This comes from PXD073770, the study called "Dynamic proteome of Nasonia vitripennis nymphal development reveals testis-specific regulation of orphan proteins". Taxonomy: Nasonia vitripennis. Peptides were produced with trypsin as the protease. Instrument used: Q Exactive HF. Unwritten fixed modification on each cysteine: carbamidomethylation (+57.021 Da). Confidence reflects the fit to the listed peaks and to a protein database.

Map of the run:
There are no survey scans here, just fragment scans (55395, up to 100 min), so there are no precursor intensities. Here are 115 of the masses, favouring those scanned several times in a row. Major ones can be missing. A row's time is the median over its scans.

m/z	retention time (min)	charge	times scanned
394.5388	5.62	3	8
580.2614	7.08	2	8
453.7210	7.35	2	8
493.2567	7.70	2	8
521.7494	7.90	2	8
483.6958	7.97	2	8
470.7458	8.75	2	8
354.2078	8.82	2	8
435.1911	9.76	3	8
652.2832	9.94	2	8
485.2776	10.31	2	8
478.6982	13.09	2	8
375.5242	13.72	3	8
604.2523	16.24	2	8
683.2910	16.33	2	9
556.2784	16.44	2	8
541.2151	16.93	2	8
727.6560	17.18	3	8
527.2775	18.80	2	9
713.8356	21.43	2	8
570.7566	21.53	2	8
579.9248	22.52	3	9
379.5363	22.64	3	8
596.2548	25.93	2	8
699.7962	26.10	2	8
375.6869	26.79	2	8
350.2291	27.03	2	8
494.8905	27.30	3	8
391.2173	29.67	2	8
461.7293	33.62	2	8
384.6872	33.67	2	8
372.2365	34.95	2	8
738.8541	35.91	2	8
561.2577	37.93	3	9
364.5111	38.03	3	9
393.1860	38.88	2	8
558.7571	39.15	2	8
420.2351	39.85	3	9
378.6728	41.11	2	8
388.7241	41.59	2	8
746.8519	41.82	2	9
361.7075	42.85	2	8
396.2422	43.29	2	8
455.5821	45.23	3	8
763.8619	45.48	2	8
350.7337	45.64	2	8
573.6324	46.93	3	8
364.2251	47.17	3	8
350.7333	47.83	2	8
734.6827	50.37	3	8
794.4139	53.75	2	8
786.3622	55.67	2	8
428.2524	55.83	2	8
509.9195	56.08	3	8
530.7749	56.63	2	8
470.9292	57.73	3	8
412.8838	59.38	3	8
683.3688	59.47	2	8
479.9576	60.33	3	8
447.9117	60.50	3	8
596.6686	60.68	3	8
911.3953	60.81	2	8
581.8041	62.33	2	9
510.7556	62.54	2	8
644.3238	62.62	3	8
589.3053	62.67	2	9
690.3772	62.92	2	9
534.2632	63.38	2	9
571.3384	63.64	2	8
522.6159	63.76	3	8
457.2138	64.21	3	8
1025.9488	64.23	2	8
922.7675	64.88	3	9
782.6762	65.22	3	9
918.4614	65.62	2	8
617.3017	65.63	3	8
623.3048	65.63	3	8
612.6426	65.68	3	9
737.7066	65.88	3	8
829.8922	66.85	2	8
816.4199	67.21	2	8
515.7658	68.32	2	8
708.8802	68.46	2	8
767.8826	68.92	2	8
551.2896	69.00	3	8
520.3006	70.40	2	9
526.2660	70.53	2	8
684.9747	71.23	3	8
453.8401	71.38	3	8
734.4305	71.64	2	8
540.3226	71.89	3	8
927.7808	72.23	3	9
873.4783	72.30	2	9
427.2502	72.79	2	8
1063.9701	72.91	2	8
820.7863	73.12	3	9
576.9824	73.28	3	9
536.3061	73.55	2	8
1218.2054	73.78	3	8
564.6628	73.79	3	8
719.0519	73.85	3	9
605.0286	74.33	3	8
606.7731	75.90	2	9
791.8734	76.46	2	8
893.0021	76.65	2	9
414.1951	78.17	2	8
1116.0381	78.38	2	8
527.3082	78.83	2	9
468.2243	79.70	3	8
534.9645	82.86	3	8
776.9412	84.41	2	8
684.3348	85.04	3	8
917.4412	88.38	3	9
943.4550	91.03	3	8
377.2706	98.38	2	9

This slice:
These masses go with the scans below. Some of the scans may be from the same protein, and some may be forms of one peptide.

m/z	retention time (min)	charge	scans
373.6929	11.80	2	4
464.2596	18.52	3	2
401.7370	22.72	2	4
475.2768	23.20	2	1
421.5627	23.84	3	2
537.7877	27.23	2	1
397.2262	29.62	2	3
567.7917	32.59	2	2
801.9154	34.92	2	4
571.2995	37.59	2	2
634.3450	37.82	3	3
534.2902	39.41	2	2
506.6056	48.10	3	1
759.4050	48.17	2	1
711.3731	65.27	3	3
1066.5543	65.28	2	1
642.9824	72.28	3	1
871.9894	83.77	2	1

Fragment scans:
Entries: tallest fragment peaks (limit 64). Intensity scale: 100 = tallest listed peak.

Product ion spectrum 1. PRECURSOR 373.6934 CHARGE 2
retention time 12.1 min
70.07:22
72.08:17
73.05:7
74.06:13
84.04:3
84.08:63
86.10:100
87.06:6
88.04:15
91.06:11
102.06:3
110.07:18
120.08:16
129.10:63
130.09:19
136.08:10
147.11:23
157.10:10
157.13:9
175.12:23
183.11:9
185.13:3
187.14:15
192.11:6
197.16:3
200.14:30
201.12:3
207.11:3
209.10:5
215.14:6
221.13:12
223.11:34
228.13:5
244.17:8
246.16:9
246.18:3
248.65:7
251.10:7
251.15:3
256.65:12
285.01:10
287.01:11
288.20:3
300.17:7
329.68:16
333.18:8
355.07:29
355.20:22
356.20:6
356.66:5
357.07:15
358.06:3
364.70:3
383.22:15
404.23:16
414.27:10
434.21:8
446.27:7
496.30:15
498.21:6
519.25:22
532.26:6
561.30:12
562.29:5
Plausible peptides:
  NLDASAR, probability 0.75
  NLDAASR, probability 0.05
The evidence is split between these peptides.
Source protein: Aldehyde dehydrogenase domain-containing protein (100119724, A0A7M7QAD0), if the peptide is right
Annotated peaks, assuming the first:
70.07:22 [?]
72.08:17 [?]
73.05:7 [?]
74.06:13 [?]
84.04:3 [?]
84.08:63 [?]
86.10:100 [imm(L/I)]
87.06:6 [a1]
88.04:15 [imm(D)]
91.06:11 [?]
102.06:3 [?]
110.07:18 [?]
120.08:16 [?]
129.10:63 [?]
130.09:19 [?]
136.08:10 [?]
147.11:23 [?]
157.10:10 [?]
157.13:9 [?]
175.12:23 [y1]
183.11:9 [?]
185.13:3 [?]
187.14:15 [?]
192.11:6 [?]
197.16:3 [?]
200.14:30 [a2]
201.12:3 [?]
207.11:3 [?]
209.10:5 [?]
215.14:6 [?]
221.13:12 [?]
223.11:34 [?]
228.13:5 [b2]
244.17:8 [?]
246.16:9 [y2]
246.18:3 [?]
248.65:7 [?]
251.10:7 [?]
251.15:3 [?]
256.65:12 [?]
285.01:10 [?]
287.01:11 [?]
288.20:3 [?]
300.17:7 [?]
329.68:16 [?]
333.18:8 [?]
355.07:29 [?]
355.20:22 [?]
356.20:6 [?]
356.66:5 [?]
357.07:15 [?]
358.06:3 [?]
364.70:3 [?]
383.22:15 [?]
404.23:16 [y4]
414.27:10 [?]
434.21:8 [?]
446.27:7 [?]
496.30:15 [?]
498.21:6 [?]
519.25:22 [y5]
532.26:6 [?]
561.30:12 [?]
562.29:5 [?]

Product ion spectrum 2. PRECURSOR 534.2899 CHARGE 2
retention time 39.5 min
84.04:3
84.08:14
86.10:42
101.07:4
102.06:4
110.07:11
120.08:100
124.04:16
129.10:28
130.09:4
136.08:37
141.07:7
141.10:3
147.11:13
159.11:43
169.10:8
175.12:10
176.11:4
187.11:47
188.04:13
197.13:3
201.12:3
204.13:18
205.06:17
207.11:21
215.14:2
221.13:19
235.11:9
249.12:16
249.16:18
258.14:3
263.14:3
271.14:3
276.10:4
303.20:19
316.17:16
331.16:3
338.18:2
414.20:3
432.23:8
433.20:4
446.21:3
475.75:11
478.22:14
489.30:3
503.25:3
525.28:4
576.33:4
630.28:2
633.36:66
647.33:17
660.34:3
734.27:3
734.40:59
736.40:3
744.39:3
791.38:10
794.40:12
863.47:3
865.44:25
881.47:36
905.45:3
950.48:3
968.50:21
Plausible peptides:
  VSFTGSSVVGK, probability 0.99
Source protein: Aldehyde dehydrogenase domain-containing protein (100119724, A0A7M7QAD0)
Annotated peaks:
84.04:3 [?]
84.08:14 [imm(K-NH3)]
86.10:42 [?]
101.07:4 [?]
102.06:4 [?]
110.07:11 [?]
120.08:100 [imm(F)]
124.04:16 [?]
129.10:28 [y1-H2O]
130.09:4 [y1-NH3]
136.08:37 [?]
141.07:7 [?]
141.10:3 [?]
147.11:13 [y1]
159.11:43 [a2]
169.10:8 [b2-H2O]
175.12:10 [?]
176.11:4 [?]
187.11:47 [b2]
188.04:13 [?]
197.13:3 [?]
201.12:3 [?]
204.13:18 [y2]
205.06:17 [?]
207.11:21 [internal-SF-CO]
215.14:2 [?]
221.13:19 [internal-FT-CO]
235.11:9 [internal-SF]
249.12:16 [internal-FT]
249.16:18 [?]
258.14:3 [?]
263.14:3 [?]
271.14:3 [?]
276.10:4 [?]
303.20:19 [y3]
316.17:16 [b3-H2O]
331.16:3 [internal-GSSV]
338.18:2 [?]
414.20:3 [?]
432.23:8 [y9-H2O^2]
433.20:4 [?]
446.21:3 [?]
475.75:11 [y10-H2O^2]
478.22:14 [?]
489.30:3 [y5]
503.25:3 [?]
525.28:4 [precursor-H2O^2]
576.33:4 [y6]
630.28:2 [?]
633.36:66 [y7]
647.33:17 [?]
660.34:3 [?]
734.27:3 [?]
734.40:59 [y8]
736.40:3 [?]
744.39:3 [?]
791.38:10 [?]
794.40:12 [?]
863.47:3 [y9-H2O]
865.44:25 [?]
881.47:36 [y9]
905.45:3 [?]
950.48:3 [y10-H2O]
968.50:21 [y10]
Another precursor seems to contribute: GM[Oxidation]AFTIEER/2 at m/z 535.25, with y1 175.12, b2 205.06, b3 276.10, y3 433.20, y5 647.33, y6 794.40, y7 865.44

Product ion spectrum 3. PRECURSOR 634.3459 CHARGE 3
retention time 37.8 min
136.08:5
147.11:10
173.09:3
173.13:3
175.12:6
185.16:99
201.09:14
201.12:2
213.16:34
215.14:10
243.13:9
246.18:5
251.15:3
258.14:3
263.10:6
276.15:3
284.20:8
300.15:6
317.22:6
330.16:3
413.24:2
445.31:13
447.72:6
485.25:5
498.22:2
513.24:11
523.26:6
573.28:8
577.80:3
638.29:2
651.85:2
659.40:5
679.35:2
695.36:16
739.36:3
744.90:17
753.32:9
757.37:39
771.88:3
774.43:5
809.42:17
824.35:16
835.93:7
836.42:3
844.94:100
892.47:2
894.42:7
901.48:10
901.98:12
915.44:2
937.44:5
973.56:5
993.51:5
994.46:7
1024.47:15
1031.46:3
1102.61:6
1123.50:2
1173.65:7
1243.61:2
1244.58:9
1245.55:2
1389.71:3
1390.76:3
Plausible peptides:
  VIAEVSEAEKADVDKAVK, probability 0.99
Source protein: Aldehyde dehydrogenase domain-containing protein (100119724, A0A7M7QAD0)
Annotated peaks:
136.08:5 [?]
147.11:10 [y1]
173.09:3 [internal-AE-CO]
173.13:3 [?]
175.12:6 [?]
185.16:99 [a2]
201.09:14 [internal-AE]
201.12:2 [?]
213.16:34 [b2]
215.14:10 [?]
243.13:9 [?]
246.18:5 [y2]
251.15:3 [?]
258.14:3 [internal-EK]
263.10:6 [?]
276.15:3 [?]
284.20:8 [b3]
300.15:6 [internal-AEV]
317.22:6 [y3]
330.16:3 [?]
413.24:2 [b4]
445.31:13 [y4]
447.72:6 [?]
485.25:5 [?]
498.22:2 [?]
513.24:11 [?]
523.26:6 [?]
573.28:8 [?]
577.80:3 [?]
638.29:2 [?]
651.85:2 [y12^2]
659.40:5 [y6]
679.35:2 [?]
695.36:16 [y13^2]
739.36:3 [?]
744.90:17 [y14^2]
753.32:9 [?]
757.37:39 [?]
771.88:3 [?]
774.43:5 [y7]
809.42:17 [y15^2]
824.35:16 [?]
835.93:7 [y16-H2O^2]
836.42:3 [y16-NH3^2]
844.94:100 [y16^2]
892.47:2 [y17-H2O^2]
894.42:7 [?]
901.48:10 [y17^2]
901.98:12 [y17^2 iso1]
915.44:2 [?]
937.44:5 [?]
973.56:5 [y9]
993.51:5 [?]
994.46:7 [?]
1024.47:15 [?]
1031.46:3 [?]
1102.61:6 [y10]
1123.50:2 [?]
1173.65:7 [y11]
1243.61:2 [?]
1244.58:9 [?]
1245.55:2 [?]
1389.71:3 [y13]
1390.76:3 [?]

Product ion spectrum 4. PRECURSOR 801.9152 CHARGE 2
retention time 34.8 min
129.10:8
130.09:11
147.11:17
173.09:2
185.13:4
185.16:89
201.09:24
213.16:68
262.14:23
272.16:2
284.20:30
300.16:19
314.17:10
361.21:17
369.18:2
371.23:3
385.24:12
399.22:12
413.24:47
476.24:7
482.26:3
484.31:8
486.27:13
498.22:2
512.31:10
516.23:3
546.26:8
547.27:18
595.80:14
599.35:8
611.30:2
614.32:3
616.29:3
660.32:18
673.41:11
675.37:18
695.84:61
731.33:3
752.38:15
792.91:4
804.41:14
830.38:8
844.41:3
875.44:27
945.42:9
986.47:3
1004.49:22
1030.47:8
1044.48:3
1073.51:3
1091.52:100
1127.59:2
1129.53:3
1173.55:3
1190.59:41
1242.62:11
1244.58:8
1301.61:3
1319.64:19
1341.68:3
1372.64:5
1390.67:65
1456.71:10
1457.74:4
Relative to scan 3, the neutral mass is about 298.20 Da lighter. Recurring here: scan 3's b2, b3, b4 and y1. Moved by the same mass: scan 3's y6 to 361.21 (y3 here), y7 to 476.24 (y4 here), y9 to 675.37 (y6 here), y10 to 804.41 (y7 here), y11 to 875.44 (y8 here).
Plausible peptides:
  VIAEVSEAEKADVDK, probability 0.99
Source protein: Aldehyde dehydrogenase domain-containing protein (100119724, A0A7M7QAD0)
Annotated peaks:
129.10:8 [y1-H2O]
130.09:11 [y1-NH3]
147.11:17 [y1]
173.09:2 [internal-AE-CO]
185.13:4 [internal-IA]
185.16:89 [a2]
201.09:24 [internal-AE]
213.16:68 [b2]
262.14:23 [y2]
272.16:2 [?]
284.20:30 [b3]
300.16:19 [internal-AEV]
314.17:10 [internal-IAE]
361.21:17 [y3]
369.18:2 [?]
371.23:3 [?]
385.24:12 [a4]
399.22:12 [?]
413.24:47 [b4]
476.24:7 [y4]
482.26:3 [?]
484.31:8 [a5]
486.27:13 [?]
498.22:2 [?]
512.31:10 [b5]
516.23:3 [?]
546.26:8 [y10^2]
547.27:18 [y5]
595.80:14 [y11^2]
599.35:8 [?]
611.30:2 [?]
614.32:3 [?]
616.29:3 [?]
660.32:18 [y12^2]
673.41:11 [?]
675.37:18 [y6]
695.84:61 [y13^2]
731.33:3 [?]
752.38:15 [y14^2]
792.91:4 [precursor-H2O^2]
804.41:14 [y7]
830.38:8 [?]
844.41:3 [?]
875.44:27 [y8]
945.42:9 [?]
986.47:3 [?]
1004.49:22 [y9]
1030.47:8 [?]
1044.48:3 [?]
1073.51:3 [y10-H2O]
1091.52:100 [y10]
1127.59:2 [b11]
1129.53:3 [?]
1173.55:3 [?]
1190.59:41 [y11]
1242.62:11 [b12]
1244.58:8 [?]
1301.61:3 [y12-H2O]
1319.64:19 [y12]
1341.68:3 [b13]
1372.64:5 [?]
1390.67:65 [y13]
1456.71:10 [b14]
1457.74:4 [?]

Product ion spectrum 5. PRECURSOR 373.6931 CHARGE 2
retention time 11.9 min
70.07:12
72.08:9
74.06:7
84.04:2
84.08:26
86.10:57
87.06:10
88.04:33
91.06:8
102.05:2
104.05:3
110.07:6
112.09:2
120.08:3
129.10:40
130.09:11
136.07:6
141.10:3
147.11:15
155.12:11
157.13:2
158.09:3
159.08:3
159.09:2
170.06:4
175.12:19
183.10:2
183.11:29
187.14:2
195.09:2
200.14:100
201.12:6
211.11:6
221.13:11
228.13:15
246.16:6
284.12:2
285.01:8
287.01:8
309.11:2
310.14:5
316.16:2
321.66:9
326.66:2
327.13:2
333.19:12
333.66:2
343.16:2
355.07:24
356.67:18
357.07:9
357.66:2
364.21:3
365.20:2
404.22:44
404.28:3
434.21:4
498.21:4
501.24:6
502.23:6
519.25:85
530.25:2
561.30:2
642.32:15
Plausible peptides:
  NLDASAR, probability 0.95
Source protein: Aldehyde dehydrogenase domain-containing protein (100119724, A0A7M7QAD0)
Annotated peaks:
70.07:12 [?]
72.08:9 [?]
74.06:7 [?]
84.04:2 [?]
84.08:26 [?]
86.10:57 [imm(L/I)]
87.06:10 [a1]
88.04:33 [imm(D)]
91.06:8 [?]
102.05:2 [?]
104.05:3 [?]
110.07:6 [?]
112.09:2 [imm(R-NH3)]
120.08:3 [?]
129.10:40 [?]
130.09:11 [?]
136.07:6 [?]
141.10:3 [?]
147.11:15 [?]
155.12:11 [?]
157.13:2 [?]
158.09:3 [y1-NH3]
159.08:3 [internal-AS]
159.09:2 [?]
170.06:4 [?]
175.12:19 [y1]
183.10:2 [?]
183.11:29 [?]
187.14:2 [?]
195.09:2 [?]
200.14:100 [a2]
201.12:6 [?]
211.11:6 [b2-NH3]
221.13:11 [?]
228.13:15 [b2]
246.16:6 [y2]
284.12:2 [?]
285.01:8 [?]
287.01:8 [?]
309.11:2 [?]
310.14:5 [?]
316.16:2 [y3-NH3]
321.66:9 [?]
326.66:2 [?]
327.13:2 [?]
333.19:12 [y3]
333.66:2 [?]
343.16:2 [b3]
355.07:24 [?]
356.67:18 [?]
357.07:9 [?]
357.66:2 [?]
364.21:3 [?]
365.20:2 [?]
404.22:44 [y4]
404.28:3 [?]
434.21:4 [?]
498.21:4 [?]
501.24:6 [y5-H2O]
502.23:6 [y5-NH3]
519.25:85 [y5]
530.25:2 [?]
561.30:2 [?]
642.32:15 [?]

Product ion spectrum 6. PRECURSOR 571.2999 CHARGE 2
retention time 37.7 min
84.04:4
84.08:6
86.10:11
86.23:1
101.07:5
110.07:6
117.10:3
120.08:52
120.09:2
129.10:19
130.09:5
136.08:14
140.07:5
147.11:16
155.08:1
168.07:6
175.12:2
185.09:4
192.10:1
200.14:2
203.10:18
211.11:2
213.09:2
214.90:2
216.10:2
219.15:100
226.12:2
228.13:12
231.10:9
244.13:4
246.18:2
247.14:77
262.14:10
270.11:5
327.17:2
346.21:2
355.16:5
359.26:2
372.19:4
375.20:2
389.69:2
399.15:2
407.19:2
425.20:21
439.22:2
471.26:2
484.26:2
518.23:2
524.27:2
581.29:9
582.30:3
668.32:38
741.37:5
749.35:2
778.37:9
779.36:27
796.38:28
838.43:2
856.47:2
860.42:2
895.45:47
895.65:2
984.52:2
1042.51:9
Plausible peptides:
  VFVQSGVYDK, probability 0.99
Source protein: Aldehyde dehydrogenase domain-containing protein (100119724, A0A7M7QAD0)
Annotated peaks:
84.04:4 [imm(Q-NH3)]
84.08:6 [imm(K-NH3)]
86.10:11 [?]
86.23:1 [?]
101.07:5 [imm(Q)]
110.07:6 [?]
117.10:3 [?]
120.08:52 [imm(F)]
120.09:2 [?]
129.10:19 [y1-H2O]
130.09:5 [y1-NH3]
136.08:14 [imm(Y)]
140.07:5 [?]
147.11:16 [y1]
155.08:1 [?]
168.07:6 [?]
175.12:2 [?]
185.09:4 [?]
192.10:1 [?]
200.14:2 [internal-VQ-CO]
203.10:18 [?]
211.11:2 [?]
213.09:2 [?]
214.90:2 [?]
216.10:2 [internal-QS]
219.15:100 [a2]
226.12:2 [?]
228.13:12 [internal-VQ]
231.10:9 [?]
244.13:4 [y2-H2O]
246.18:2 [?]
247.14:77 [b2]
262.14:10 [y2]
270.11:5 [?]
327.17:2 [?]
346.21:2 [b3]
355.16:5 [?]
359.26:2 [?]
372.19:4 [internal-VQSG]
375.20:2 [internal-FVQ]
389.69:2 [y7-H2O^2]
399.15:2 [?]
407.19:2 [y3-H2O]
425.20:21 [y3]
439.22:2 [y8-H2O^2]
471.26:2 [?]
484.26:2 [?]
518.23:2 [?]
524.27:2 [y4]
581.29:9 [y5]
582.30:3 [?]
668.32:38 [y6]
741.37:5 [?]
749.35:2 [?]
778.37:9 [y7-H2O]
779.36:27 [y7-NH3]
796.38:28 [y7]
838.43:2 [?]
856.47:2 [?]
860.42:2 [?]
895.45:47 [y8]
895.65:2 [?]
984.52:2 [?]
1042.51:9 [y9]

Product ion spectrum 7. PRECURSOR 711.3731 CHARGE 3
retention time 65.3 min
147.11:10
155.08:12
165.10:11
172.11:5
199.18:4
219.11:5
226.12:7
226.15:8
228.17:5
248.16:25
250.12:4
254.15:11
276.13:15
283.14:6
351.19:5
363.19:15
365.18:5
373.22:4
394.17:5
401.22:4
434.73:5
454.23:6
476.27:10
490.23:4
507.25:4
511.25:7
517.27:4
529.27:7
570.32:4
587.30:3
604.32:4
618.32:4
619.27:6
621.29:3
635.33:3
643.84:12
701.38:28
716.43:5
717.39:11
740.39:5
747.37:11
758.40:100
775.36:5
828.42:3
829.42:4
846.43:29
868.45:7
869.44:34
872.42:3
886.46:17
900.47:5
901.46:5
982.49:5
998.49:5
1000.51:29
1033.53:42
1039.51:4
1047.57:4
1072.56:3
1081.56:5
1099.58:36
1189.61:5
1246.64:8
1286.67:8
Plausible peptides:
  VKVGDAFEPGVFQGPQIDTK, probability 0.99
Source protein: Aldehyde dehydrogenase domain-containing protein (100119724, A0A7M7QAD0)
Annotated peaks:
147.11:10 [y1]
155.08:12 [internal-PG]
165.10:11 [?]
172.11:5 [?]
199.18:4 [?]
219.11:5 [internal-AF]
226.12:7 [internal-PQ]
226.15:8 [?]
228.17:5 [b2]
248.16:25 [y2]
250.12:4 [?]
254.15:11 [internal-PGV]
276.13:15 [internal-FQ]
283.14:6 [internal-QGP]
351.19:5 [y6^2]
363.19:15 [y3]
365.18:5 [?]
373.22:4 [?]
394.17:5 [?]
401.22:4 [internal-PGVF]
434.73:5 [y8-H2O^2]
454.23:6 [internal-PQID]
476.27:10 [y4]
490.23:4 [?]
507.25:4 [?]
511.25:7 [?]
517.27:4 [y9^2]
529.27:7 [internal-PGVFQ]
570.32:4 [b6]
587.30:3 [y5-NH3]
604.32:4 [?]
618.32:4 [?]
619.27:6 [?]
621.29:3 [?]
635.33:3 [y12-NH3^2]
643.84:12 [y12^2]
701.38:28 [y6]
716.43:5 [?]
717.39:11 [b7]
740.39:5 [y7-H2O]
747.37:11 [?]
758.40:100 [y7]
775.36:5 [?]
828.42:3 [b8-H2O]
829.42:4 [?]
846.43:29 [b8]
868.45:7 [y8-H2O]
869.44:34 [y8-NH3]
872.42:3 [?]
886.46:17 [y8]
900.47:5 [?]
901.46:5 [?]
982.49:5 [b10-H2O]
998.49:5 [?]
1000.51:29 [b10]
1033.53:42 [y9]
1039.51:4 [?]
1047.57:4 [?]
1072.56:3 [?]
1081.56:5 [b11-H2O]
1099.58:36 [b11]
1189.61:5 [y11]
1246.64:8 [b12]
1286.67:8 [y12]

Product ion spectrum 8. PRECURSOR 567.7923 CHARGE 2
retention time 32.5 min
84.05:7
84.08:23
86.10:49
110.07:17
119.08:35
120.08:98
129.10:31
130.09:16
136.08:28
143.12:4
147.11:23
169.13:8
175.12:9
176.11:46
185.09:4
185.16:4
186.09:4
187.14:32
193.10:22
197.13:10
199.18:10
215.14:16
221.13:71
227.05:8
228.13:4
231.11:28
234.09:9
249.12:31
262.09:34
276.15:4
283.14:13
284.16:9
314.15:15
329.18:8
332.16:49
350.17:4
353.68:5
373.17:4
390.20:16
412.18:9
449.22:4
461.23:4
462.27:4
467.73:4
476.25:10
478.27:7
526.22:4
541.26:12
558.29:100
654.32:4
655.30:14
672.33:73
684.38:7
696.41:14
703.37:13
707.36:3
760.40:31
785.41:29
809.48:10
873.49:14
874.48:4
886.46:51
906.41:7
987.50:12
Plausible peptides:
  FTTINPANEK, probability 0.99
Source protein: Aldehyde dehydrogenase domain-containing protein (100119724, A0A7M7QAD0)
Annotated peaks:
84.05:7 [imm(E-H2O)]
84.08:23 [imm(K-NH3)]
86.10:49 [imm(L/I)]
110.07:17 [?]
119.08:35 [?]
120.08:98 [imm(F)]
129.10:31 [y1-H2O]
130.09:16 [y1-NH3]
136.08:28 [?]
143.12:4 [?]
147.11:23 [y1]
169.13:8 [?]
175.12:9 [?]
176.11:46 [?]
185.09:4 [?]
185.16:4 [?]
186.09:4 [?]
187.14:32 [internal-TI-CO]
193.10:22 [?]
197.13:10 [internal-TI-H2O]
199.18:10 [?]
215.14:16 [internal-TI]
221.13:71 [a2]
227.05:8 [?]
228.13:4 [internal-IN]
231.11:28 [b2-H2O]
234.09:9 [?]
249.12:31 [b2]
262.09:34 [?]
276.15:4 [y2]
283.14:13 [internal-NPA]
284.16:9 [?]
314.15:15 [?]
329.18:8 [internal-TIN]
332.16:49 [b3-H2O]
350.17:4 [b3]
353.68:5 [?]
373.17:4 [y3-NH3]
390.20:16 [y3]
412.18:9 [internal-PANE]
449.22:4 [?]
461.23:4 [y4]
462.27:4 [?]
467.73:4 [?]
476.25:10 [?]
478.27:7 [?]
526.22:4 [?]
541.26:12 [y5-NH3]
558.29:100 [y5]
654.32:4 [y6-H2O]
655.30:14 [y6-NH3]
672.33:73 [y6]
684.38:7 [?]
696.41:14 [?]
703.37:13 [?]
707.36:3 [?]
760.40:31 [?]
785.41:29 [y7]
809.48:10 [?]
873.49:14 [?]
874.48:4 [?]
886.46:51 [y8]
906.41:7 [?]
987.50:12 [y9]

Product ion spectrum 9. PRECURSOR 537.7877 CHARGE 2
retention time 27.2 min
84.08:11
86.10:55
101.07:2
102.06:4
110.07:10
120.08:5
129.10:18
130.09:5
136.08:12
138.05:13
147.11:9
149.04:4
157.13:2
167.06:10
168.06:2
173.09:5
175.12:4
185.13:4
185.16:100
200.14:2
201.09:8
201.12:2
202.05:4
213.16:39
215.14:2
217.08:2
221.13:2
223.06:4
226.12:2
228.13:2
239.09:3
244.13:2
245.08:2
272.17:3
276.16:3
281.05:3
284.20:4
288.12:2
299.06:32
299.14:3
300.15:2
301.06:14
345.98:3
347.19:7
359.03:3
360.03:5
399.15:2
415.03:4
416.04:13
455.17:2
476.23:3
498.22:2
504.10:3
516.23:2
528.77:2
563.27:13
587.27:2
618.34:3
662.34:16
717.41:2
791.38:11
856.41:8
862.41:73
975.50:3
Compared with scan 4, the neutral mass is about 528.26 Da lighter. The peaks in common include that scan's b2, b3 and y1. Shifted by that mass: that scan's y7 to 276.16 (y2 here), y8 to 347.19 (y3 here), y9 to 476.23 (y4 here), y10 to 563.27 (y5 here), y11 to 662.34 (y6 here).
Plausible peptides:
  VIAEVSEAEK, probability 0.99
Source protein: Aldehyde dehydrogenase domain-containing protein (100119724, A0A7M7QAD0)
Annotated peaks:
84.08:11 [imm(K-NH3)]
86.10:55 [imm(L/I)]
101.07:2 [?]
102.06:4 [imm(E)]
110.07:10 [?]
120.08:5 [?]
129.10:18 [y1-H2O]
130.09:5 [y1-NH3]
136.08:12 [?]
138.05:13 [?]
147.11:9 [y1]
149.04:4 [?]
157.13:2 [internal-IA-CO]
167.06:10 [?]
168.06:2 [?]
173.09:5 [internal-AE-CO]
175.12:4 [?]
185.13:4 [internal-IA]
185.16:100 [a2]
200.14:2 [?]
201.09:8 [internal-AE]
201.12:2 [?]
202.05:4 [?]
213.16:39 [b2]
215.14:2 [?]
217.08:2 [internal-SE]
221.13:2 [?]
223.06:4 [?]
226.12:2 [?]
228.13:2 [?]
239.09:3 [?]
244.13:2 [?]
245.08:2 [?]
272.17:3 [?]
276.16:3 [y2]
281.05:3 [?]
284.20:4 [b3]
288.12:2 [internal-SEA]
299.06:32 [?]
299.14:3 [?]
300.15:2 [internal-AEV]
301.06:14 [?]
345.98:3 [?]
347.19:7 [y3]
359.03:3 [?]
360.03:5 [?]
399.15:2 [?]
415.03:4 [?]
416.04:13 [?]
455.17:2 [?]
476.23:3 [y4]
498.22:2 [?]
504.10:3 [?]
516.23:2 [?]
528.77:2 [?]
563.27:13 [y5]
587.27:2 [?]
618.34:3 [?]
662.34:16 [y6]
717.41:2 [?]
791.38:11 [y7]
856.41:8 [?]
862.41:73 [y8]
975.50:3 [y9]

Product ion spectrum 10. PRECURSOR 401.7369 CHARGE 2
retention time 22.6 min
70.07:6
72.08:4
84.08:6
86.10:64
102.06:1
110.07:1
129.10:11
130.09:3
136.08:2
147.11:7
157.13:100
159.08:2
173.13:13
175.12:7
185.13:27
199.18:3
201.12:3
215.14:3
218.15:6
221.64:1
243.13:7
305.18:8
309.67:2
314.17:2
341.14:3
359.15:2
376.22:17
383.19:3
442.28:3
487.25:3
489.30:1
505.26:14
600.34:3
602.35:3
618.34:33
Plausible peptides:
  AILEASAK, probability 0.99
Source protein: Aldehyde dehydrogenase domain-containing protein (100119724, A0A7M7QAD0)
Annotated peaks:
70.07:6 [?]
72.08:4 [?]
84.08:6 [imm(K-NH3)]
86.10:64 [imm(L/I)]
102.06:1 [imm(E)]
110.07:1 [?]
129.10:11 [y1-H2O]
130.09:3 [y1-NH3]
136.08:2 [?]
147.11:7 [y1]
157.13:100 [a2]
159.08:2 [internal-AS]
173.13:13 [?]
175.12:7 [?]
185.13:27 [b2]
199.18:3 [?]
201.12:3 [y2-NH3]
215.14:3 [internal-LE-CO]
218.15:6 [y2]
221.64:1 [?]
243.13:7 [internal-LE]
305.18:8 [y3]
309.67:2 [y6^2]
314.17:2 [?]
341.14:3 [?]
359.15:2 [internal-EASA]
376.22:17 [y4]
383.19:3 [?]
442.28:3 [?]
487.25:3 [y5-H2O]
489.30:1 [?]
505.26:14 [y5]
600.34:3 [y6-H2O]
602.35:3 [?]
618.34:33 [y6]

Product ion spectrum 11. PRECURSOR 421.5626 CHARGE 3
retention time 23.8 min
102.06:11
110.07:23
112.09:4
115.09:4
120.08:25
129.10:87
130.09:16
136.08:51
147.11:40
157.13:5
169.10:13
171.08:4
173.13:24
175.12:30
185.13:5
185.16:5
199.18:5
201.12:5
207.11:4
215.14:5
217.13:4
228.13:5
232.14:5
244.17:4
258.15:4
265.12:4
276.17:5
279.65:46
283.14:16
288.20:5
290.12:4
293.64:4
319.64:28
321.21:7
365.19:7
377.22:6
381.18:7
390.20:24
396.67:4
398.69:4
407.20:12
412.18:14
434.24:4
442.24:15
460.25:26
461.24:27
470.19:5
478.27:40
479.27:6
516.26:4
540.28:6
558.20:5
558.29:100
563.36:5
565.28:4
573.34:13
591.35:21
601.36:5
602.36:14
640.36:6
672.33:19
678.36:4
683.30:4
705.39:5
Compared with scan 8, the neutral mass is about 128.10 Da heavier. Shared peaks include scan 8's y1, y3, y4, y5 and y6. Moved by the same mass: that scan's b2 to 377.22 (b3 here), b3 to 478.27 (b4 here).
Plausible peptides:
  KFTTINPANEK, probability 0.99
Source protein: Aldehyde dehydrogenase domain-containing protein (100119724, A0A7M7QAD0)
Annotated peaks:
102.06:11 [imm(E)]
110.07:23 [?]
112.09:4 [?]
115.09:4 [?]
120.08:25 [imm(F)]
129.10:87 [y1-H2O]
130.09:16 [y1-NH3]
136.08:51 [?]
147.11:40 [y1]
157.13:5 [?]
169.10:13 [internal-PA]
171.08:4 [?]
173.13:24 [?]
175.12:30 [?]
185.13:5 [?]
185.16:5 [?]
199.18:5 [?]
201.12:5 [?]
207.11:4 [?]
215.14:5 [internal-TI]
217.13:4 [?]
228.13:5 [internal-IN]
232.14:5 [?]
244.17:4 [?]
258.15:4 [y2-H2O]
265.12:4 [?]
276.17:5 [b2]
279.65:46 [y5^2]
283.14:16 [internal-NPA]
288.20:5 [?]
290.12:4 [?]
293.64:4 [?]
319.64:28 [?]
321.21:7 [?]
365.19:7 [?]
377.22:6 [b3]
381.18:7 [?]
390.20:24 [y3]
396.67:4 [?]
398.69:4 [?]
407.20:12 [?]
412.18:14 [internal-PANE]
434.24:4 [?]
442.24:15 [?]
460.25:26 [b4-H2O]
461.24:27 [y4]
470.19:5 [?]
478.27:40 [b4]
479.27:6 [?]
516.26:4 [?]
540.28:6 [y5-H2O]
558.20:5 [?]
558.29:100 [y5]
563.36:5 [a5]
565.28:4 [?]
573.34:13 [b5-H2O]
591.35:21 [b5]
601.36:5 [?]
602.36:14 [?]
640.36:6 [?]
672.33:19 [y6]
678.36:4 [?]
683.30:4 [?]
705.39:5 [b6]

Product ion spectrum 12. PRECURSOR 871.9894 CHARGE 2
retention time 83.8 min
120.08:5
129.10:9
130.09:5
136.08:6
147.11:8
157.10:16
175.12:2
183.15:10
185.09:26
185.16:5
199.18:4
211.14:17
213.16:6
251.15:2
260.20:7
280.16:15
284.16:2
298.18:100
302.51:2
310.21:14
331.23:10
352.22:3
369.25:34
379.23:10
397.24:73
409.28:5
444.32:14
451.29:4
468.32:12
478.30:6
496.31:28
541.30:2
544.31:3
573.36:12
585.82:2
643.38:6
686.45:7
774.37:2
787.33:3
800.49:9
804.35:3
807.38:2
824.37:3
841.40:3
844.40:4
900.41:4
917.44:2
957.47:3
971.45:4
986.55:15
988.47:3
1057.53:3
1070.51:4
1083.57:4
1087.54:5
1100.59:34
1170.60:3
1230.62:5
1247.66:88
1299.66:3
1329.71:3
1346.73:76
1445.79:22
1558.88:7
Plausible peptides:
  SPLVVFNDANLELALK, probability 0.99
Source protein: Aldehyde dehydrogenase domain-containing protein (100119724, A0A7M7QAD0)
Annotated peaks:
120.08:5 [imm(F)]
129.10:9 [y1-H2O]
130.09:5 [y1-NH3]
136.08:6 [?]
147.11:8 [y1]
157.10:16 [a2]
175.12:2 [?]
183.15:10 [internal-PL-CO]
185.09:26 [b2]
185.16:5 [internal-LV-CO]
199.18:4 [?]
211.14:17 [internal-PL]
213.16:6 [internal-LV]
251.15:2 [?]
260.20:7 [y2]
280.16:15 [b3-H2O]
284.16:2 [?]
298.18:100 [b3]
302.51:2 [?]
310.21:14 [internal-PLV]
331.23:10 [y3]
352.22:3 [?]
369.25:34 [a4]
379.23:10 [b4-H2O]
397.24:73 [b4]
409.28:5 [internal-PLVV]
444.32:14 [y4]
451.29:4 [?]
468.32:12 [a5]
478.30:6 [b5-H2O]
496.31:28 [b5]
541.30:2 [?]
544.31:3 [?]
573.36:12 [y5]
585.82:2 [?]
643.38:6 [b6]
686.45:7 [y6]
774.37:2 [?]
787.33:3 [?]
800.49:9 [y7]
804.35:3 [?]
807.38:2 [?]
824.37:3 [?]
841.40:3 [?]
844.40:4 [?]
900.41:4 [?]
917.44:2 [?]
957.47:3 [?]
971.45:4 [?]
986.55:15 [y9]
988.47:3 [?]
1057.53:3 [b10]
1070.51:4 [?]
1083.57:4 [y10-NH3]
1087.54:5 [?]
1100.59:34 [y10]
1170.60:3 [b11]
1230.62:5 [y11-NH3]
1247.66:88 [y11]
1299.66:3 [b12]
1329.71:3 [y12-NH3]
1346.73:76 [y12]
1445.79:22 [y13]
1558.88:7 [y14]

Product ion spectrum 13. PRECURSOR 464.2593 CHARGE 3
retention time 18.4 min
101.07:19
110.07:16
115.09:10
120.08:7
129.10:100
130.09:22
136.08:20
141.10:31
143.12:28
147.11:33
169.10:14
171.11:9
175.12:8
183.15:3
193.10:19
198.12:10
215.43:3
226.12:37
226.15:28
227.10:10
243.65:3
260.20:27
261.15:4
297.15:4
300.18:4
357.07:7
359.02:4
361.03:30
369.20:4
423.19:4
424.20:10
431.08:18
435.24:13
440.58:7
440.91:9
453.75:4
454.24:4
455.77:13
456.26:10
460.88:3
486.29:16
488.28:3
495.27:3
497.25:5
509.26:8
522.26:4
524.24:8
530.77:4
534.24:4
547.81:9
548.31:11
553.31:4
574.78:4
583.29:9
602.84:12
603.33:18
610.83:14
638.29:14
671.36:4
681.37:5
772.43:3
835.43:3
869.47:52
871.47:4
Plausible peptides:
  APQPKPTANPEIK, probability 0.99
Source protein: Aldehyde dehydrogenase domain-containing protein (100119724, A0A7M7QAD0)
Annotated peaks:
101.07:19 [imm(Q)]
110.07:16 [?]
115.09:10 [?]
120.08:7 [?]
129.10:100 [y1-H2O]
130.09:22 [y1-NH3]
136.08:20 [?]
141.10:31 [a2]
143.12:28 [?]
147.11:33 [y1]
169.10:14 [b2]
171.11:9 [?]
175.12:8 [?]
183.15:3 [?]
193.10:19 [?]
198.12:10 [?]
215.43:3 [?]
226.12:37 [?]
226.15:28 [?]
227.10:10 [?]
243.65:3 [y4^2]
260.20:27 [y2]
261.15:4 [?]
297.15:4 [b3]
300.18:4 [?]
357.07:7 [?]
359.02:4 [?]
361.03:30 [?]
369.20:4 [?]
423.19:4 [?]
424.20:10 [?]
431.08:18 [?]
435.24:13 [y8^2]
440.58:7 [y12^3]
440.91:9 [y12^3 iso1]
453.75:4 [?]
454.24:4 [?]
455.77:13 [?]
456.26:10 [?]
460.88:3 [?]
486.29:16 [y4]
488.28:3 [?]
495.27:3 [?]
497.25:5 [?]
509.26:8 [?]
522.26:4 [?]
524.24:8 [?]
530.77:4 [?]
534.24:4 [?]
547.81:9 [y10^2]
548.31:11 [y10^2 iso1]
553.31:4 [?]
574.78:4 [?]
583.29:9 [?]
602.84:12 [y11-H2O^2]
603.33:18 [y11-NH3^2]
610.83:14 [?]
638.29:14 [?]
671.36:4 [y6]
681.37:5 [?]
772.43:3 [y7]
835.43:3 [?]
869.47:52 [y8]
871.47:4 [?]

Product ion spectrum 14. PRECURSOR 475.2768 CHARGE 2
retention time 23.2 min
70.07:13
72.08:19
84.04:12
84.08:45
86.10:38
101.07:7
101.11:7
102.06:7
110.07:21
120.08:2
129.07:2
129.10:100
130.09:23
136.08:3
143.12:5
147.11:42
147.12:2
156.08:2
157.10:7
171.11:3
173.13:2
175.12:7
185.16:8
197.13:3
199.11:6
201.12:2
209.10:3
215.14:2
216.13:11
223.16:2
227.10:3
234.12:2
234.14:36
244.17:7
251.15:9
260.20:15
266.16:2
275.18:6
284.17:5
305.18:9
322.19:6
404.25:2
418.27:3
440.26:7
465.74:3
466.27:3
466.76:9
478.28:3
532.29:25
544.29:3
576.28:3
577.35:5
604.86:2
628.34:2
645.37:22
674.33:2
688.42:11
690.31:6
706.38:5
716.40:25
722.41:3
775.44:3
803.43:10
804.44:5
Plausible peptides:
  RFVEIASK, probability 0.98
Source protein: Aldehyde dehydrogenase domain-containing protein (100119724, A0A7M7QAD0)
Annotated peaks:
70.07:13 [?]
72.08:19 [imm(V)]
84.04:12 [imm(E-H2O)]
84.08:45 [imm(K-NH3)]
86.10:38 [imm(L/I)]
101.07:7 [?]
101.11:7 [imm(K)]
102.06:7 [imm(E)]
110.07:21 [?]
120.08:2 [imm(F)]
129.07:2 [?]
129.10:100 [y1-H2O]
130.09:23 [y1-NH3]
136.08:3 [?]
143.12:5 [?]
147.11:42 [y1]
147.12:2 [?]
156.08:2 [?]
157.10:7 [?]
171.11:3 [?]
173.13:2 [?]
175.12:7 [?]
185.16:8 [?]
197.13:3 [?]
199.11:6 [?]
201.12:2 [y4-NH3^2]
209.10:3 [?]
215.14:2 [?]
216.13:11 [y2-H2O]
223.16:2 [?]
227.10:3 [?]
234.12:2 [?]
234.14:36 [y2]
244.17:7 [?]
251.15:9 [?]
260.20:15 [?]
266.16:2 [?]
275.18:6 [?]
284.17:5 [?]
305.18:9 [y3]
322.19:6 [?]
404.25:2 [?]
418.27:3 [y4]
440.26:7 [?]
465.74:3 [?]
466.27:3 [precursor-H2O^2]
466.76:9 [precursor-NH3^2]
478.28:3 [?]
532.29:25 [b4]
544.29:3 [?]
576.28:3 [?]
577.35:5 [?]
604.86:2 [?]
628.34:2 [b5-NH3]
645.37:22 [b5]
674.33:2 [?]
688.42:11 [a6]
690.31:6 [?]
706.38:5 [?]
716.40:25 [b6]
722.41:3 [?]
775.44:3 [y7-H2O]
803.43:10 [b7]
804.44:5 [?]

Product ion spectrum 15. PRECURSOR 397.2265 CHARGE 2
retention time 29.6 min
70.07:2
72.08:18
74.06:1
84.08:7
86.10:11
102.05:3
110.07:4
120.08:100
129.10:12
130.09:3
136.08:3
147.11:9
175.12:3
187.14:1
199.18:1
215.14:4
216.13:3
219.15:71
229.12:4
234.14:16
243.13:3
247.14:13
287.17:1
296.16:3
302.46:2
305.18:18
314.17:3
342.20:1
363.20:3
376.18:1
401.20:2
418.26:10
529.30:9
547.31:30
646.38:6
Against scan 14, the neutral mass is about 156.10 Da lighter. The peaks in common include that scan's y1, y2, y3 and y4. Shifted by that mass: scan 14's b4 to 376.18 (b3 here).
Plausible peptides:
  FVEIASK, probability 0.99
Source protein: Aldehyde dehydrogenase domain-containing protein (100119724, A0A7M7QAD0)
Annotated peaks:
70.07:2 [?]
72.08:18 [imm(V)]
74.06:1 [?]
84.08:7 [imm(K-NH3)]
86.10:11 [imm(L/I)]
102.05:3 [imm(E)]
110.07:4 [?]
120.08:100 [imm(F)]
129.10:12 [y1-H2O]
130.09:3 [y1-NH3]
136.08:3 [?]
147.11:9 [y1]
175.12:3 [?]
187.14:1 [?]
199.18:1 [?]
215.14:4 [internal-EI-CO]
216.13:3 [y2-H2O]
219.15:71 [a2]
229.12:4 [internal-VE]
234.14:16 [y2]
243.13:3 [internal-EI]
247.14:13 [b2]
287.17:1 [y3-H2O]
296.16:3 [internal-EIA-H2O]
302.46:2 [?]
305.18:18 [y3]
314.17:3 [internal-EIA]
342.20:1 [internal-VEI]
363.20:3 [?]
376.18:1 [b3]
401.20:2 [internal-EIAS]
418.26:10 [y4]
529.30:9 [y5-H2O]
547.31:30 [y5]
646.38:6 [y6]

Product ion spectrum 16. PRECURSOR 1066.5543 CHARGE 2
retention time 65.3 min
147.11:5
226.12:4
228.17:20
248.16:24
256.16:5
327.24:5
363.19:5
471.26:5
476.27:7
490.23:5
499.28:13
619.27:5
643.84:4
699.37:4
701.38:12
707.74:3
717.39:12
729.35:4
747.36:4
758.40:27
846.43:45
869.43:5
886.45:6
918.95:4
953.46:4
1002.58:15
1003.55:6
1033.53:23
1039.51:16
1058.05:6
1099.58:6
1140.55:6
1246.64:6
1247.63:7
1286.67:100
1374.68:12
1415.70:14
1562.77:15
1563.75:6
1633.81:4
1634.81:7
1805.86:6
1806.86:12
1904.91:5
The same neutral mass as scan 7, at another charge and at about the same time. Shared peaks include scan 7's y3, y4, y6, y7, y8, y9, y12 and y12^2.
Plausible peptides:
  VKVGDAFEPGVFQGPQIDTK, probability 0.99
Source protein: Aldehyde dehydrogenase domain-containing protein (100119724, A0A7M7QAD0)
Annotated peaks:
147.11:5 [y1]
226.12:4 [internal-PQ]
228.17:20 [b2]
248.16:24 [y2]
256.16:5 [?]
327.24:5 [b3]
363.19:5 [y3]
471.26:5 [?]
476.27:7 [y4]
490.23:5 [?]
499.28:13 [b5]
619.27:5 [?]
643.84:4 [y12^2]
699.37:4 [y13-H2O^2]
701.38:12 [y6]
707.74:3 [?]
717.39:12 [b7]
729.35:4 [?]
747.36:4 [?]
758.40:27 [y7]
846.43:45 [b8]
869.43:5 [y8-NH3]
886.45:6 [y8]
918.95:4 [?]
953.46:4 [?]
1002.58:15 [?]
1003.55:6 [?]
1033.53:23 [y9]
1039.51:16 [?]
1058.05:6 [precursor-NH3^2]
1099.58:6 [b11]
1140.55:6 [?]
1246.64:6 [b12]
1247.63:7 [?]
1286.67:100 [y12]
1374.68:12 [b13]
1415.70:14 [y13]
1562.77:15 [y14]
1563.75:6 [?]
1633.81:4 [y15]
1634.81:7 [y15 iso1]
1805.86:6 [y17]
1806.86:12 [y17 iso1]
1904.91:5 [y18]

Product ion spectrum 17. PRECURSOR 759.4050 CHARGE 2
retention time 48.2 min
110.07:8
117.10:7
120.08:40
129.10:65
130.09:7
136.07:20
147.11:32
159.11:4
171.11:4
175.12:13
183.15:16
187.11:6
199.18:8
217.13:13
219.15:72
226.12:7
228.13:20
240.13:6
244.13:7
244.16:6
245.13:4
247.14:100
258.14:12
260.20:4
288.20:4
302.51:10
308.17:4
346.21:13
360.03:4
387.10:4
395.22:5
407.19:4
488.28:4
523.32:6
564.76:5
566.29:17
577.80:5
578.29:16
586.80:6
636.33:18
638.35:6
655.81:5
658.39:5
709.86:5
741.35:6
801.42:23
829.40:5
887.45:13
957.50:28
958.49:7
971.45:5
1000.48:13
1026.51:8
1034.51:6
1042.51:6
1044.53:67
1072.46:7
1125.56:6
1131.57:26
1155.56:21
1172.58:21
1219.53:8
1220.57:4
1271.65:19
Compared with scan 6, this peptide measures about 376.21 Da heavier. Shared peaks include that scan's b2, b3 and y1. Shifted by that mass: scan 6's y2 to 638.35 (y5 here), y3 to 801.42 (y6 here), y5 to 957.50 (y8 here), y6 to 1044.53 (y9 here), y7 to 1172.58 (y10 here).
Plausible peptides:
  VFVQSGVYDKFTK, probability 0.99
Source protein: Aldehyde dehydrogenase domain-containing protein (100119724, A0A7M7QAD0)
Annotated peaks:
110.07:8 [?]
117.10:7 [?]
120.08:40 [imm(F)]
129.10:65 [y1-H2O]
130.09:7 [y1-NH3]
136.07:20 [imm(Y)]
147.11:32 [y1]
159.11:4 [?]
171.11:4 [?]
175.12:13 [?]
183.15:16 [?]
187.11:6 [?]
199.18:8 [?]
217.13:13 [?]
219.15:72 [a2]
226.12:7 [?]
228.13:20 [internal-VQ]
240.13:6 [?]
244.13:7 [internal-DK]
244.16:6 [?]
245.13:4 [?]
247.14:100 [b2]
258.14:12 [?]
260.20:4 [?]
288.20:4 [?]
302.51:10 [?]
308.17:4 [?]
346.21:13 [b3]
360.03:4 [?]
387.10:4 [?]
395.22:5 [y3]
407.19:4 [internal-YDK]
488.28:4 [?]
523.32:6 [y4]
564.76:5 [?]
566.29:17 [?]
577.80:5 [y10-H2O^2]
578.29:16 [y10-NH3^2]
586.80:6 [y10^2]
636.33:18 [y11^2]
638.35:6 [y5]
655.81:5 [?]
658.39:5 [?]
709.86:5 [y12^2]
741.35:6 [?]
801.42:23 [y6]
829.40:5 [?]
887.45:13 [?]
957.50:28 [y8]
958.49:7 [?]
971.45:5 [?]
1000.48:13 [?]
1026.51:8 [y9-H2O]
1034.51:6 [?]
1042.51:6 [?]
1044.53:67 [y9]
1072.46:7 [?]
1125.56:6 [?]
1131.57:26 [?]
1155.56:21 [y10-NH3]
1172.58:21 [y10]
1219.53:8 [?]
1220.57:4 [?]
1271.65:19 [y11]

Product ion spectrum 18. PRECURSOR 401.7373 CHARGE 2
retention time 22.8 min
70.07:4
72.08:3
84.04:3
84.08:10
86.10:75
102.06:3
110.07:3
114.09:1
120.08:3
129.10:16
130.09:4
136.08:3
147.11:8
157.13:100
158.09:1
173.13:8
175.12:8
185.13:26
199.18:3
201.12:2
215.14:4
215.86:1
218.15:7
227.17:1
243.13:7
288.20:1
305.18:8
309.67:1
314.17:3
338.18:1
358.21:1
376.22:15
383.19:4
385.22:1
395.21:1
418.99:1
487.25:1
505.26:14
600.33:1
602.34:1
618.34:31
The same precursor as scan 10 and at about the same time. The peaks in common include scan 10's b2, y1, y2, y3, y4, y5, y6 and y6^2.
Plausible peptides:
  AILEASAK, probability 0.99
Source protein: Aldehyde dehydrogenase domain-containing protein (100119724, A0A7M7QAD0)
Annotated peaks:
70.07:4 [?]
72.08:3 [?]
84.04:3 [imm(E-H2O)]
84.08:10 [imm(K-NH3)]
86.10:75 [imm(L/I)]
102.06:3 [imm(E)]
110.07:3 [?]
114.09:1 [?]
120.08:3 [?]
129.10:16 [y1-H2O]
130.09:4 [y1-NH3]
136.08:3 [?]
147.11:8 [y1]
157.13:100 [a2]
158.09:1 [?]
173.13:8 [?]
175.12:8 [?]
185.13:26 [b2]
199.18:3 [internal-IL-CO]
201.12:2 [y2-NH3]
215.14:4 [internal-LE-CO]
215.86:1 [?]
218.15:7 [y2]
227.17:1 [internal-IL]
243.13:7 [internal-LE]
288.20:1 [?]
305.18:8 [y3]
309.67:1 [y6^2]
314.17:3 [internal-LEA]
338.18:1 [?]
358.21:1 [y4-H2O]
376.22:15 [y4]
383.19:4 [?]
385.22:1 [?]
395.21:1 [?]
418.99:1 [?]
487.25:1 [y5-H2O]
505.26:14 [y5]
600.33:1 [y6-H2O]
602.34:1 [?]
618.34:31 [y6]

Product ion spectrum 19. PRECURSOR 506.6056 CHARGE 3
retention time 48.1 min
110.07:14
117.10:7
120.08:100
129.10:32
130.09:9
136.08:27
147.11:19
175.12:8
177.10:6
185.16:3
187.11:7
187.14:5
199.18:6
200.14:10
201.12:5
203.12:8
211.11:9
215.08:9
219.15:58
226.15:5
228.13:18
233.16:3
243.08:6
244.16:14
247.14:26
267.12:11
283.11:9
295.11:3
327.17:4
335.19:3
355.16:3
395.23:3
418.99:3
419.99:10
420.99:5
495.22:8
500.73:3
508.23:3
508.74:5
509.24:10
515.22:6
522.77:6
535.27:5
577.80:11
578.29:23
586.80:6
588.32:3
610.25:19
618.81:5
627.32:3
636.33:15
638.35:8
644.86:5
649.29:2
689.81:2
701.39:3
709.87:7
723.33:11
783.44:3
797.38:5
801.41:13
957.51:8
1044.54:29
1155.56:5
The same neutral mass as scan 17, in a different charge state and at about the same time. Recurring here: scan 17's y3, y5, y6, y8, y9, y10^2, y11^2 and y12^2.
Plausible peptides:
  VFVQSGVYDKFTK, probability 0.99
Source protein: Aldehyde dehydrogenase domain-containing protein (100119724, A0A7M7QAD0)
Annotated peaks:
110.07:14 [?]
117.10:7 [?]
120.08:100 [imm(F)]
129.10:32 [y1-H2O]
130.09:9 [y1-NH3]
136.08:27 [imm(Y)]
147.11:19 [y1]
175.12:8 [?]
177.10:6 [?]
185.16:3 [?]
187.11:7 [?]
187.14:5 [?]
199.18:6 [?]
200.14:10 [internal-VQ-CO]
201.12:5 [?]
203.12:8 [?]
211.11:9 [?]
215.08:9 [?]
219.15:58 [a2]
226.15:5 [?]
228.13:18 [internal-VQ]
233.16:3 [?]
243.08:6 [?]
244.16:14 [?]
247.14:26 [b2]
267.12:11 [?]
283.11:9 [?]
295.11:3 [?]
327.17:4 [?]
335.19:3 [?]
355.16:3 [?]
395.23:3 [y3]
418.99:3 [?]
419.99:10 [?]
420.99:5 [?]
495.22:8 [?]
500.73:3 [?]
508.23:3 [?]
508.74:5 [?]
509.24:10 [?]
515.22:6 [?]
522.77:6 [y9^2]
535.27:5 [?]
577.80:11 [y10-H2O^2]
578.29:23 [y10-NH3^2]
586.80:6 [y10^2]
588.32:3 [?]
610.25:19 [?]
618.81:5 [?]
627.32:3 [b11-NH3^2]
636.33:15 [y11^2]
638.35:8 [y5]
644.86:5 [?]
649.29:2 [?]
689.81:2 [?]
701.39:3 [?]
709.87:7 [y12^2]
723.33:11 [?]
783.44:3 [?]
797.38:5 [?]
801.41:13 [y6]
957.51:8 [y8]
1044.54:29 [y9]
1155.56:5 [y10-NH3]

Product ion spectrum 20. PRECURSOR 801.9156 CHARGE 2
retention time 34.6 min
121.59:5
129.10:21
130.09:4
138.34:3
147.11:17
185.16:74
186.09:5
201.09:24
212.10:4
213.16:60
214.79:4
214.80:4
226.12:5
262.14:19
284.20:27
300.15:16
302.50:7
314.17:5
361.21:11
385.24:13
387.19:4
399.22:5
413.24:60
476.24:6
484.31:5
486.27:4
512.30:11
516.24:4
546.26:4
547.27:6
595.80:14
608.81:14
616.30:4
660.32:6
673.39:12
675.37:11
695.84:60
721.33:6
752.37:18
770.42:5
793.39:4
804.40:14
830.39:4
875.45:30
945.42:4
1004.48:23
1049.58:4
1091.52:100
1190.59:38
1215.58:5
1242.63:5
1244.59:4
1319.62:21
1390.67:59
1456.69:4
Same precursor as scan 4 and at about the same time. Recurring here: scan 4's y10^2, y11, y11^2, y12, y12^2, y13, y13^2 and y14^2.
Plausible peptides:
  VIAEVSEAEKADVDK, probability 0.99
Source protein: Aldehyde dehydrogenase domain-containing protein (100119724, A0A7M7QAD0)
Annotated peaks:
121.59:5 [?]
129.10:21 [y1-H2O]
130.09:4 [y1-NH3]
138.34:3 [?]
147.11:17 [y1]
185.16:74 [a2]
186.09:5 [?]
201.09:24 [internal-AE]
212.10:4 [?]
213.16:60 [b2]
214.79:4 [?]
214.80:4 [?]
226.12:5 [?]
262.14:19 [y2]
284.20:27 [b3]
300.15:16 [internal-AEV]
302.50:7 [?]
314.17:5 [internal-IAE]
361.21:11 [y3]
385.24:13 [a4]
387.19:4 [internal-AEVS]
399.22:5 [?]
413.24:60 [b4]
476.24:6 [y4]
484.31:5 [a5]
486.27:4 [?]
512.30:11 [b5]
516.24:4 [?]
546.26:4 [y10^2]
547.27:6 [y5]
595.80:14 [y11^2]
608.81:14 [?]
616.30:4 [?]
660.32:6 [y12^2]
673.39:12 [?]
675.37:11 [y6]
695.84:60 [y13^2]
721.33:6 [?]
752.37:18 [y14^2]
770.42:5 [?]
793.39:4 [precursor-NH3^2]
804.40:14 [y7]
830.39:4 [?]
875.45:30 [y8]
945.42:4 [?]
1004.48:23 [y9]
1049.58:4 [?]
1091.52:100 [y10]
1190.59:38 [y11]
1215.58:5 [?]
1242.63:5 [b12]
1244.59:4 [?]
1319.62:21 [y12]
1390.67:59 [y13]
1456.69:4 [b14]

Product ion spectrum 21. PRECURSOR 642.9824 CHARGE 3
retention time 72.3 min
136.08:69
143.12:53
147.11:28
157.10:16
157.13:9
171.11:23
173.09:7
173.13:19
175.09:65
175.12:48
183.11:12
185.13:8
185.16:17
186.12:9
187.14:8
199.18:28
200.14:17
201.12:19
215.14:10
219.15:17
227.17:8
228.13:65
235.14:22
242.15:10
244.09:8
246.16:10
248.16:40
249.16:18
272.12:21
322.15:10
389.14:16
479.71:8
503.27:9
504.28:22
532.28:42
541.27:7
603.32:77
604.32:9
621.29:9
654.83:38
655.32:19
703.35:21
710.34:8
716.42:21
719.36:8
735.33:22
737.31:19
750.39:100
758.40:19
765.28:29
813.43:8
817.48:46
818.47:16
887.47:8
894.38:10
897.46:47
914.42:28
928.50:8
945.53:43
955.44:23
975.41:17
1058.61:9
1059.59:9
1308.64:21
Plausible peptides: no confident match

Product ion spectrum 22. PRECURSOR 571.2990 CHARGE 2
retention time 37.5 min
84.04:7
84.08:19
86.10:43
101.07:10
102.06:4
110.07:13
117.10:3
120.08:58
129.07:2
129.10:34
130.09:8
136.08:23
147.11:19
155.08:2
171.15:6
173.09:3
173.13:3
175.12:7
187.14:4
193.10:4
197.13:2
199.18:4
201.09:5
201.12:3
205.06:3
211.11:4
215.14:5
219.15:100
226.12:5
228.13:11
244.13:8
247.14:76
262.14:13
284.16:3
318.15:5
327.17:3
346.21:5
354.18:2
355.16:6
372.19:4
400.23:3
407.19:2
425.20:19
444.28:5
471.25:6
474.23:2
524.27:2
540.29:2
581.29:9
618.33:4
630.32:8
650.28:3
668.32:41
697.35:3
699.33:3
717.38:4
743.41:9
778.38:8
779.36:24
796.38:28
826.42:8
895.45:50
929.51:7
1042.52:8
Same precursor as scan 6 and at about the same time. Recurring here: scan 6's y2, y3, y4, y5, y6, y7, y8 and y9.
Plausible peptides:
  VFVQSGVYDK, probability 0.99
Source protein: Aldehyde dehydrogenase domain-containing protein (100119724, A0A7M7QAD0)
Annotated peaks:
84.04:7 [imm(Q-NH3)]
84.08:19 [imm(K-NH3)]
86.10:43 [?]
101.07:10 [imm(Q)]
102.06:4 [?]
110.07:13 [?]
117.10:3 [?]
120.08:58 [imm(F)]
129.07:2 [?]
129.10:34 [y1-H2O]
130.09:8 [y1-NH3]
136.08:23 [imm(Y)]
147.11:19 [y1]
155.08:2 [?]
171.15:6 [?]
173.09:3 [?]
173.13:3 [?]
175.12:7 [?]
187.14:4 [?]
193.10:4 [?]
197.13:2 [?]
199.18:4 [?]
201.09:5 [?]
201.12:3 [?]
205.06:3 [?]
211.11:4 [?]
215.14:5 [?]
219.15:100 [a2]
226.12:5 [?]
228.13:11 [internal-VQ]
244.13:8 [y2-H2O]
247.14:76 [b2]
262.14:13 [y2]
284.16:3 [?]
318.15:5 [?]
327.17:3 [?]
346.21:5 [b3]
354.18:2 [?]
355.16:6 [?]
372.19:4 [internal-VQSG]
400.23:3 [?]
407.19:2 [y3-H2O]
425.20:19 [y3]
444.28:5 [?]
471.25:6 [?]
474.23:2 [?]
524.27:2 [y4]
540.29:2 [?]
581.29:9 [y5]
618.33:4 [b6]
630.32:8 [?]
650.28:3 [?]
668.32:41 [y6]
697.35:3 [?]
699.33:3 [?]
717.38:4 [?]
743.41:9 [?]
778.38:8 [y7-H2O]
779.36:24 [y7-NH3]
796.38:28 [y7]
826.42:8 [?]
895.45:50 [y8]
929.51:7 [?]
1042.52:8 [y9]

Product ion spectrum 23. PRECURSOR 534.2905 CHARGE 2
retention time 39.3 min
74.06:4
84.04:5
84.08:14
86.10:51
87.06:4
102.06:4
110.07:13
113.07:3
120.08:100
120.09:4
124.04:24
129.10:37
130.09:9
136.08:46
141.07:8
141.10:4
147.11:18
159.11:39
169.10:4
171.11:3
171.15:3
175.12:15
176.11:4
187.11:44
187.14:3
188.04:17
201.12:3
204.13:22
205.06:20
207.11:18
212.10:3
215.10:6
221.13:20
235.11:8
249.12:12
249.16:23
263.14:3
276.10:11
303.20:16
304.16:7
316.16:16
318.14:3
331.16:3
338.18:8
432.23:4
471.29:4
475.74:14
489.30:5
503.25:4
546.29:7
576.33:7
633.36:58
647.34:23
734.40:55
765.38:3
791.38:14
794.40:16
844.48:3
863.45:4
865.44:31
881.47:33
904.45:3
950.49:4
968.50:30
The same precursor as scan 2 and at about the same time. Shared peaks include scan 2's y2, y3, y5, y6, y7, y8, y9 and y10.
Plausible peptides:
  VSFTGSSVVGK, probability 0.99
Source protein: Aldehyde dehydrogenase domain-containing protein (100119724, A0A7M7QAD0)
Annotated peaks:
74.06:4 [imm(T)]
84.04:5 [?]
84.08:14 [imm(K-NH3)]
86.10:51 [?]
87.06:4 [?]
102.06:4 [?]
110.07:13 [?]
113.07:3 [?]
120.08:100 [imm(F)]
120.09:4 [?]
124.04:24 [?]
129.10:37 [y1-H2O]
130.09:9 [y1-NH3]
136.08:46 [?]
141.07:8 [?]
141.10:4 [?]
147.11:18 [y1]
159.11:39 [a2]
169.10:4 [b2-H2O]
171.11:3 [?]
171.15:3 [?]
175.12:15 [?]
176.11:4 [?]
187.11:44 [b2]
187.14:3 [?]
188.04:17 [?]
201.12:3 [?]
204.13:22 [y2]
205.06:20 [?]
207.11:18 [internal-SF-CO]
212.10:3 [?]
215.10:6 [?]
221.13:20 [internal-FT-CO]
235.11:8 [internal-SF]
249.12:12 [internal-FT]
249.16:23 [?]
263.14:3 [?]
276.10:11 [?]
303.20:16 [y3]
304.16:7 [?]
316.16:16 [b3-H2O]
318.14:3 [?]
331.16:3 [internal-GSSV]
338.18:8 [?]
432.23:4 [y9-H2O^2]
471.29:4 [y5-H2O]
475.74:14 [y10-H2O^2]
489.30:5 [y5]
503.25:4 [?]
546.29:7 [?]
576.33:7 [y6]
633.36:58 [y7]
647.34:23 [?]
734.40:55 [y8]
765.38:3 [b8]
791.38:14 [?]
794.40:16 [?]
844.48:3 [?]
863.45:4 [?]
865.44:31 [?]
881.47:33 [y9]
904.45:3 [?]
950.49:4 [y10-H2O]
968.50:30 [y10]
Another precursor seems to contribute: GM[Oxidation]AFTIEER/2 at m/z 535.25, with y1 175.12, b2 205.06, b3 276.10, y2 304.16, y4 546.29, y5 647.34, y6 794.40, y7 865.44

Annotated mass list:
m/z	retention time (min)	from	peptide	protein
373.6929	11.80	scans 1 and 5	NLDASAR	Aldehyde dehydrogenase domain-containing protein (A0A7M7QAD0)
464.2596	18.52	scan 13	APQPKPTANPEIK	Aldehyde dehydrogenase domain-containing protein (A0A7M7QAD0)
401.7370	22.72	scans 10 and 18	AILEASAK	Aldehyde dehydrogenase domain-containing protein (A0A7M7QAD0)
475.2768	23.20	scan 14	RFVEIASK	Aldehyde dehydrogenase domain-containing protein (A0A7M7QAD0)
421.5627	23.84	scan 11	KFTTINPANEK	Aldehyde dehydrogenase domain-containing protein (A0A7M7QAD0)
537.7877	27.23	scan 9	VIAEVSEAEK	Aldehyde dehydrogenase domain-containing protein (A0A7M7QAD0)
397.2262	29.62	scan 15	FVEIASK	Aldehyde dehydrogenase domain-containing protein (A0A7M7QAD0)
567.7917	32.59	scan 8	FTTINPANEK	Aldehyde dehydrogenase domain-containing protein (A0A7M7QAD0)
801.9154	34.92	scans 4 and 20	VIAEVSEAEKADVDK	Aldehyde dehydrogenase domain-containing protein (A0A7M7QAD0)
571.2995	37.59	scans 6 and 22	VFVQSGVYDK	Aldehyde dehydrogenase domain-containing protein (A0A7M7QAD0)
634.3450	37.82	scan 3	VIAEVSEAEKADVDKAVK	Aldehyde dehydrogenase domain-containing protein (A0A7M7QAD0)
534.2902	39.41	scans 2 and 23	VSFTGSSVVGK	Aldehyde dehydrogenase domain-containing protein (A0A7M7QAD0)
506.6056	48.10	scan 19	VFVQSGVYDKFTK	Aldehyde dehydrogenase domain-containing protein (A0A7M7QAD0)
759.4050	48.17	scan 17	VFVQSGVYDKFTK	Aldehyde dehydrogenase domain-containing protein (A0A7M7QAD0)
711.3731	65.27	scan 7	VKVGDAFEPGVFQGPQIDTK	Aldehyde dehydrogenase domain-containing protein (A0A7M7QAD0)
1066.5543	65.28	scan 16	VKVGDAFEPGVFQGPQIDTK	Aldehyde dehydrogenase domain-containing protein (A0A7M7QAD0)
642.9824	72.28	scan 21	not assigned	-
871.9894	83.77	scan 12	SPLVVFNDANLELALK	Aldehyde dehydrogenase domain-containing protein (A0A7M7QAD0)

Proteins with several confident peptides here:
- Scans 2, 3, 4, 5, 6, 7, 8, 9, 10, 11, 12, 13, 14, 15, 16, 17, 18, 19, 20, 22 and 23: 15 peptides of Aldehyde dehydrogenase domain-containing protein (100119724, A0A7M7QAD0). These scans cover residues 2-14, 32-60, 74-80, 236-254, 268-283 and 303-343 of its 494 residues. Scan 1 may belong here too.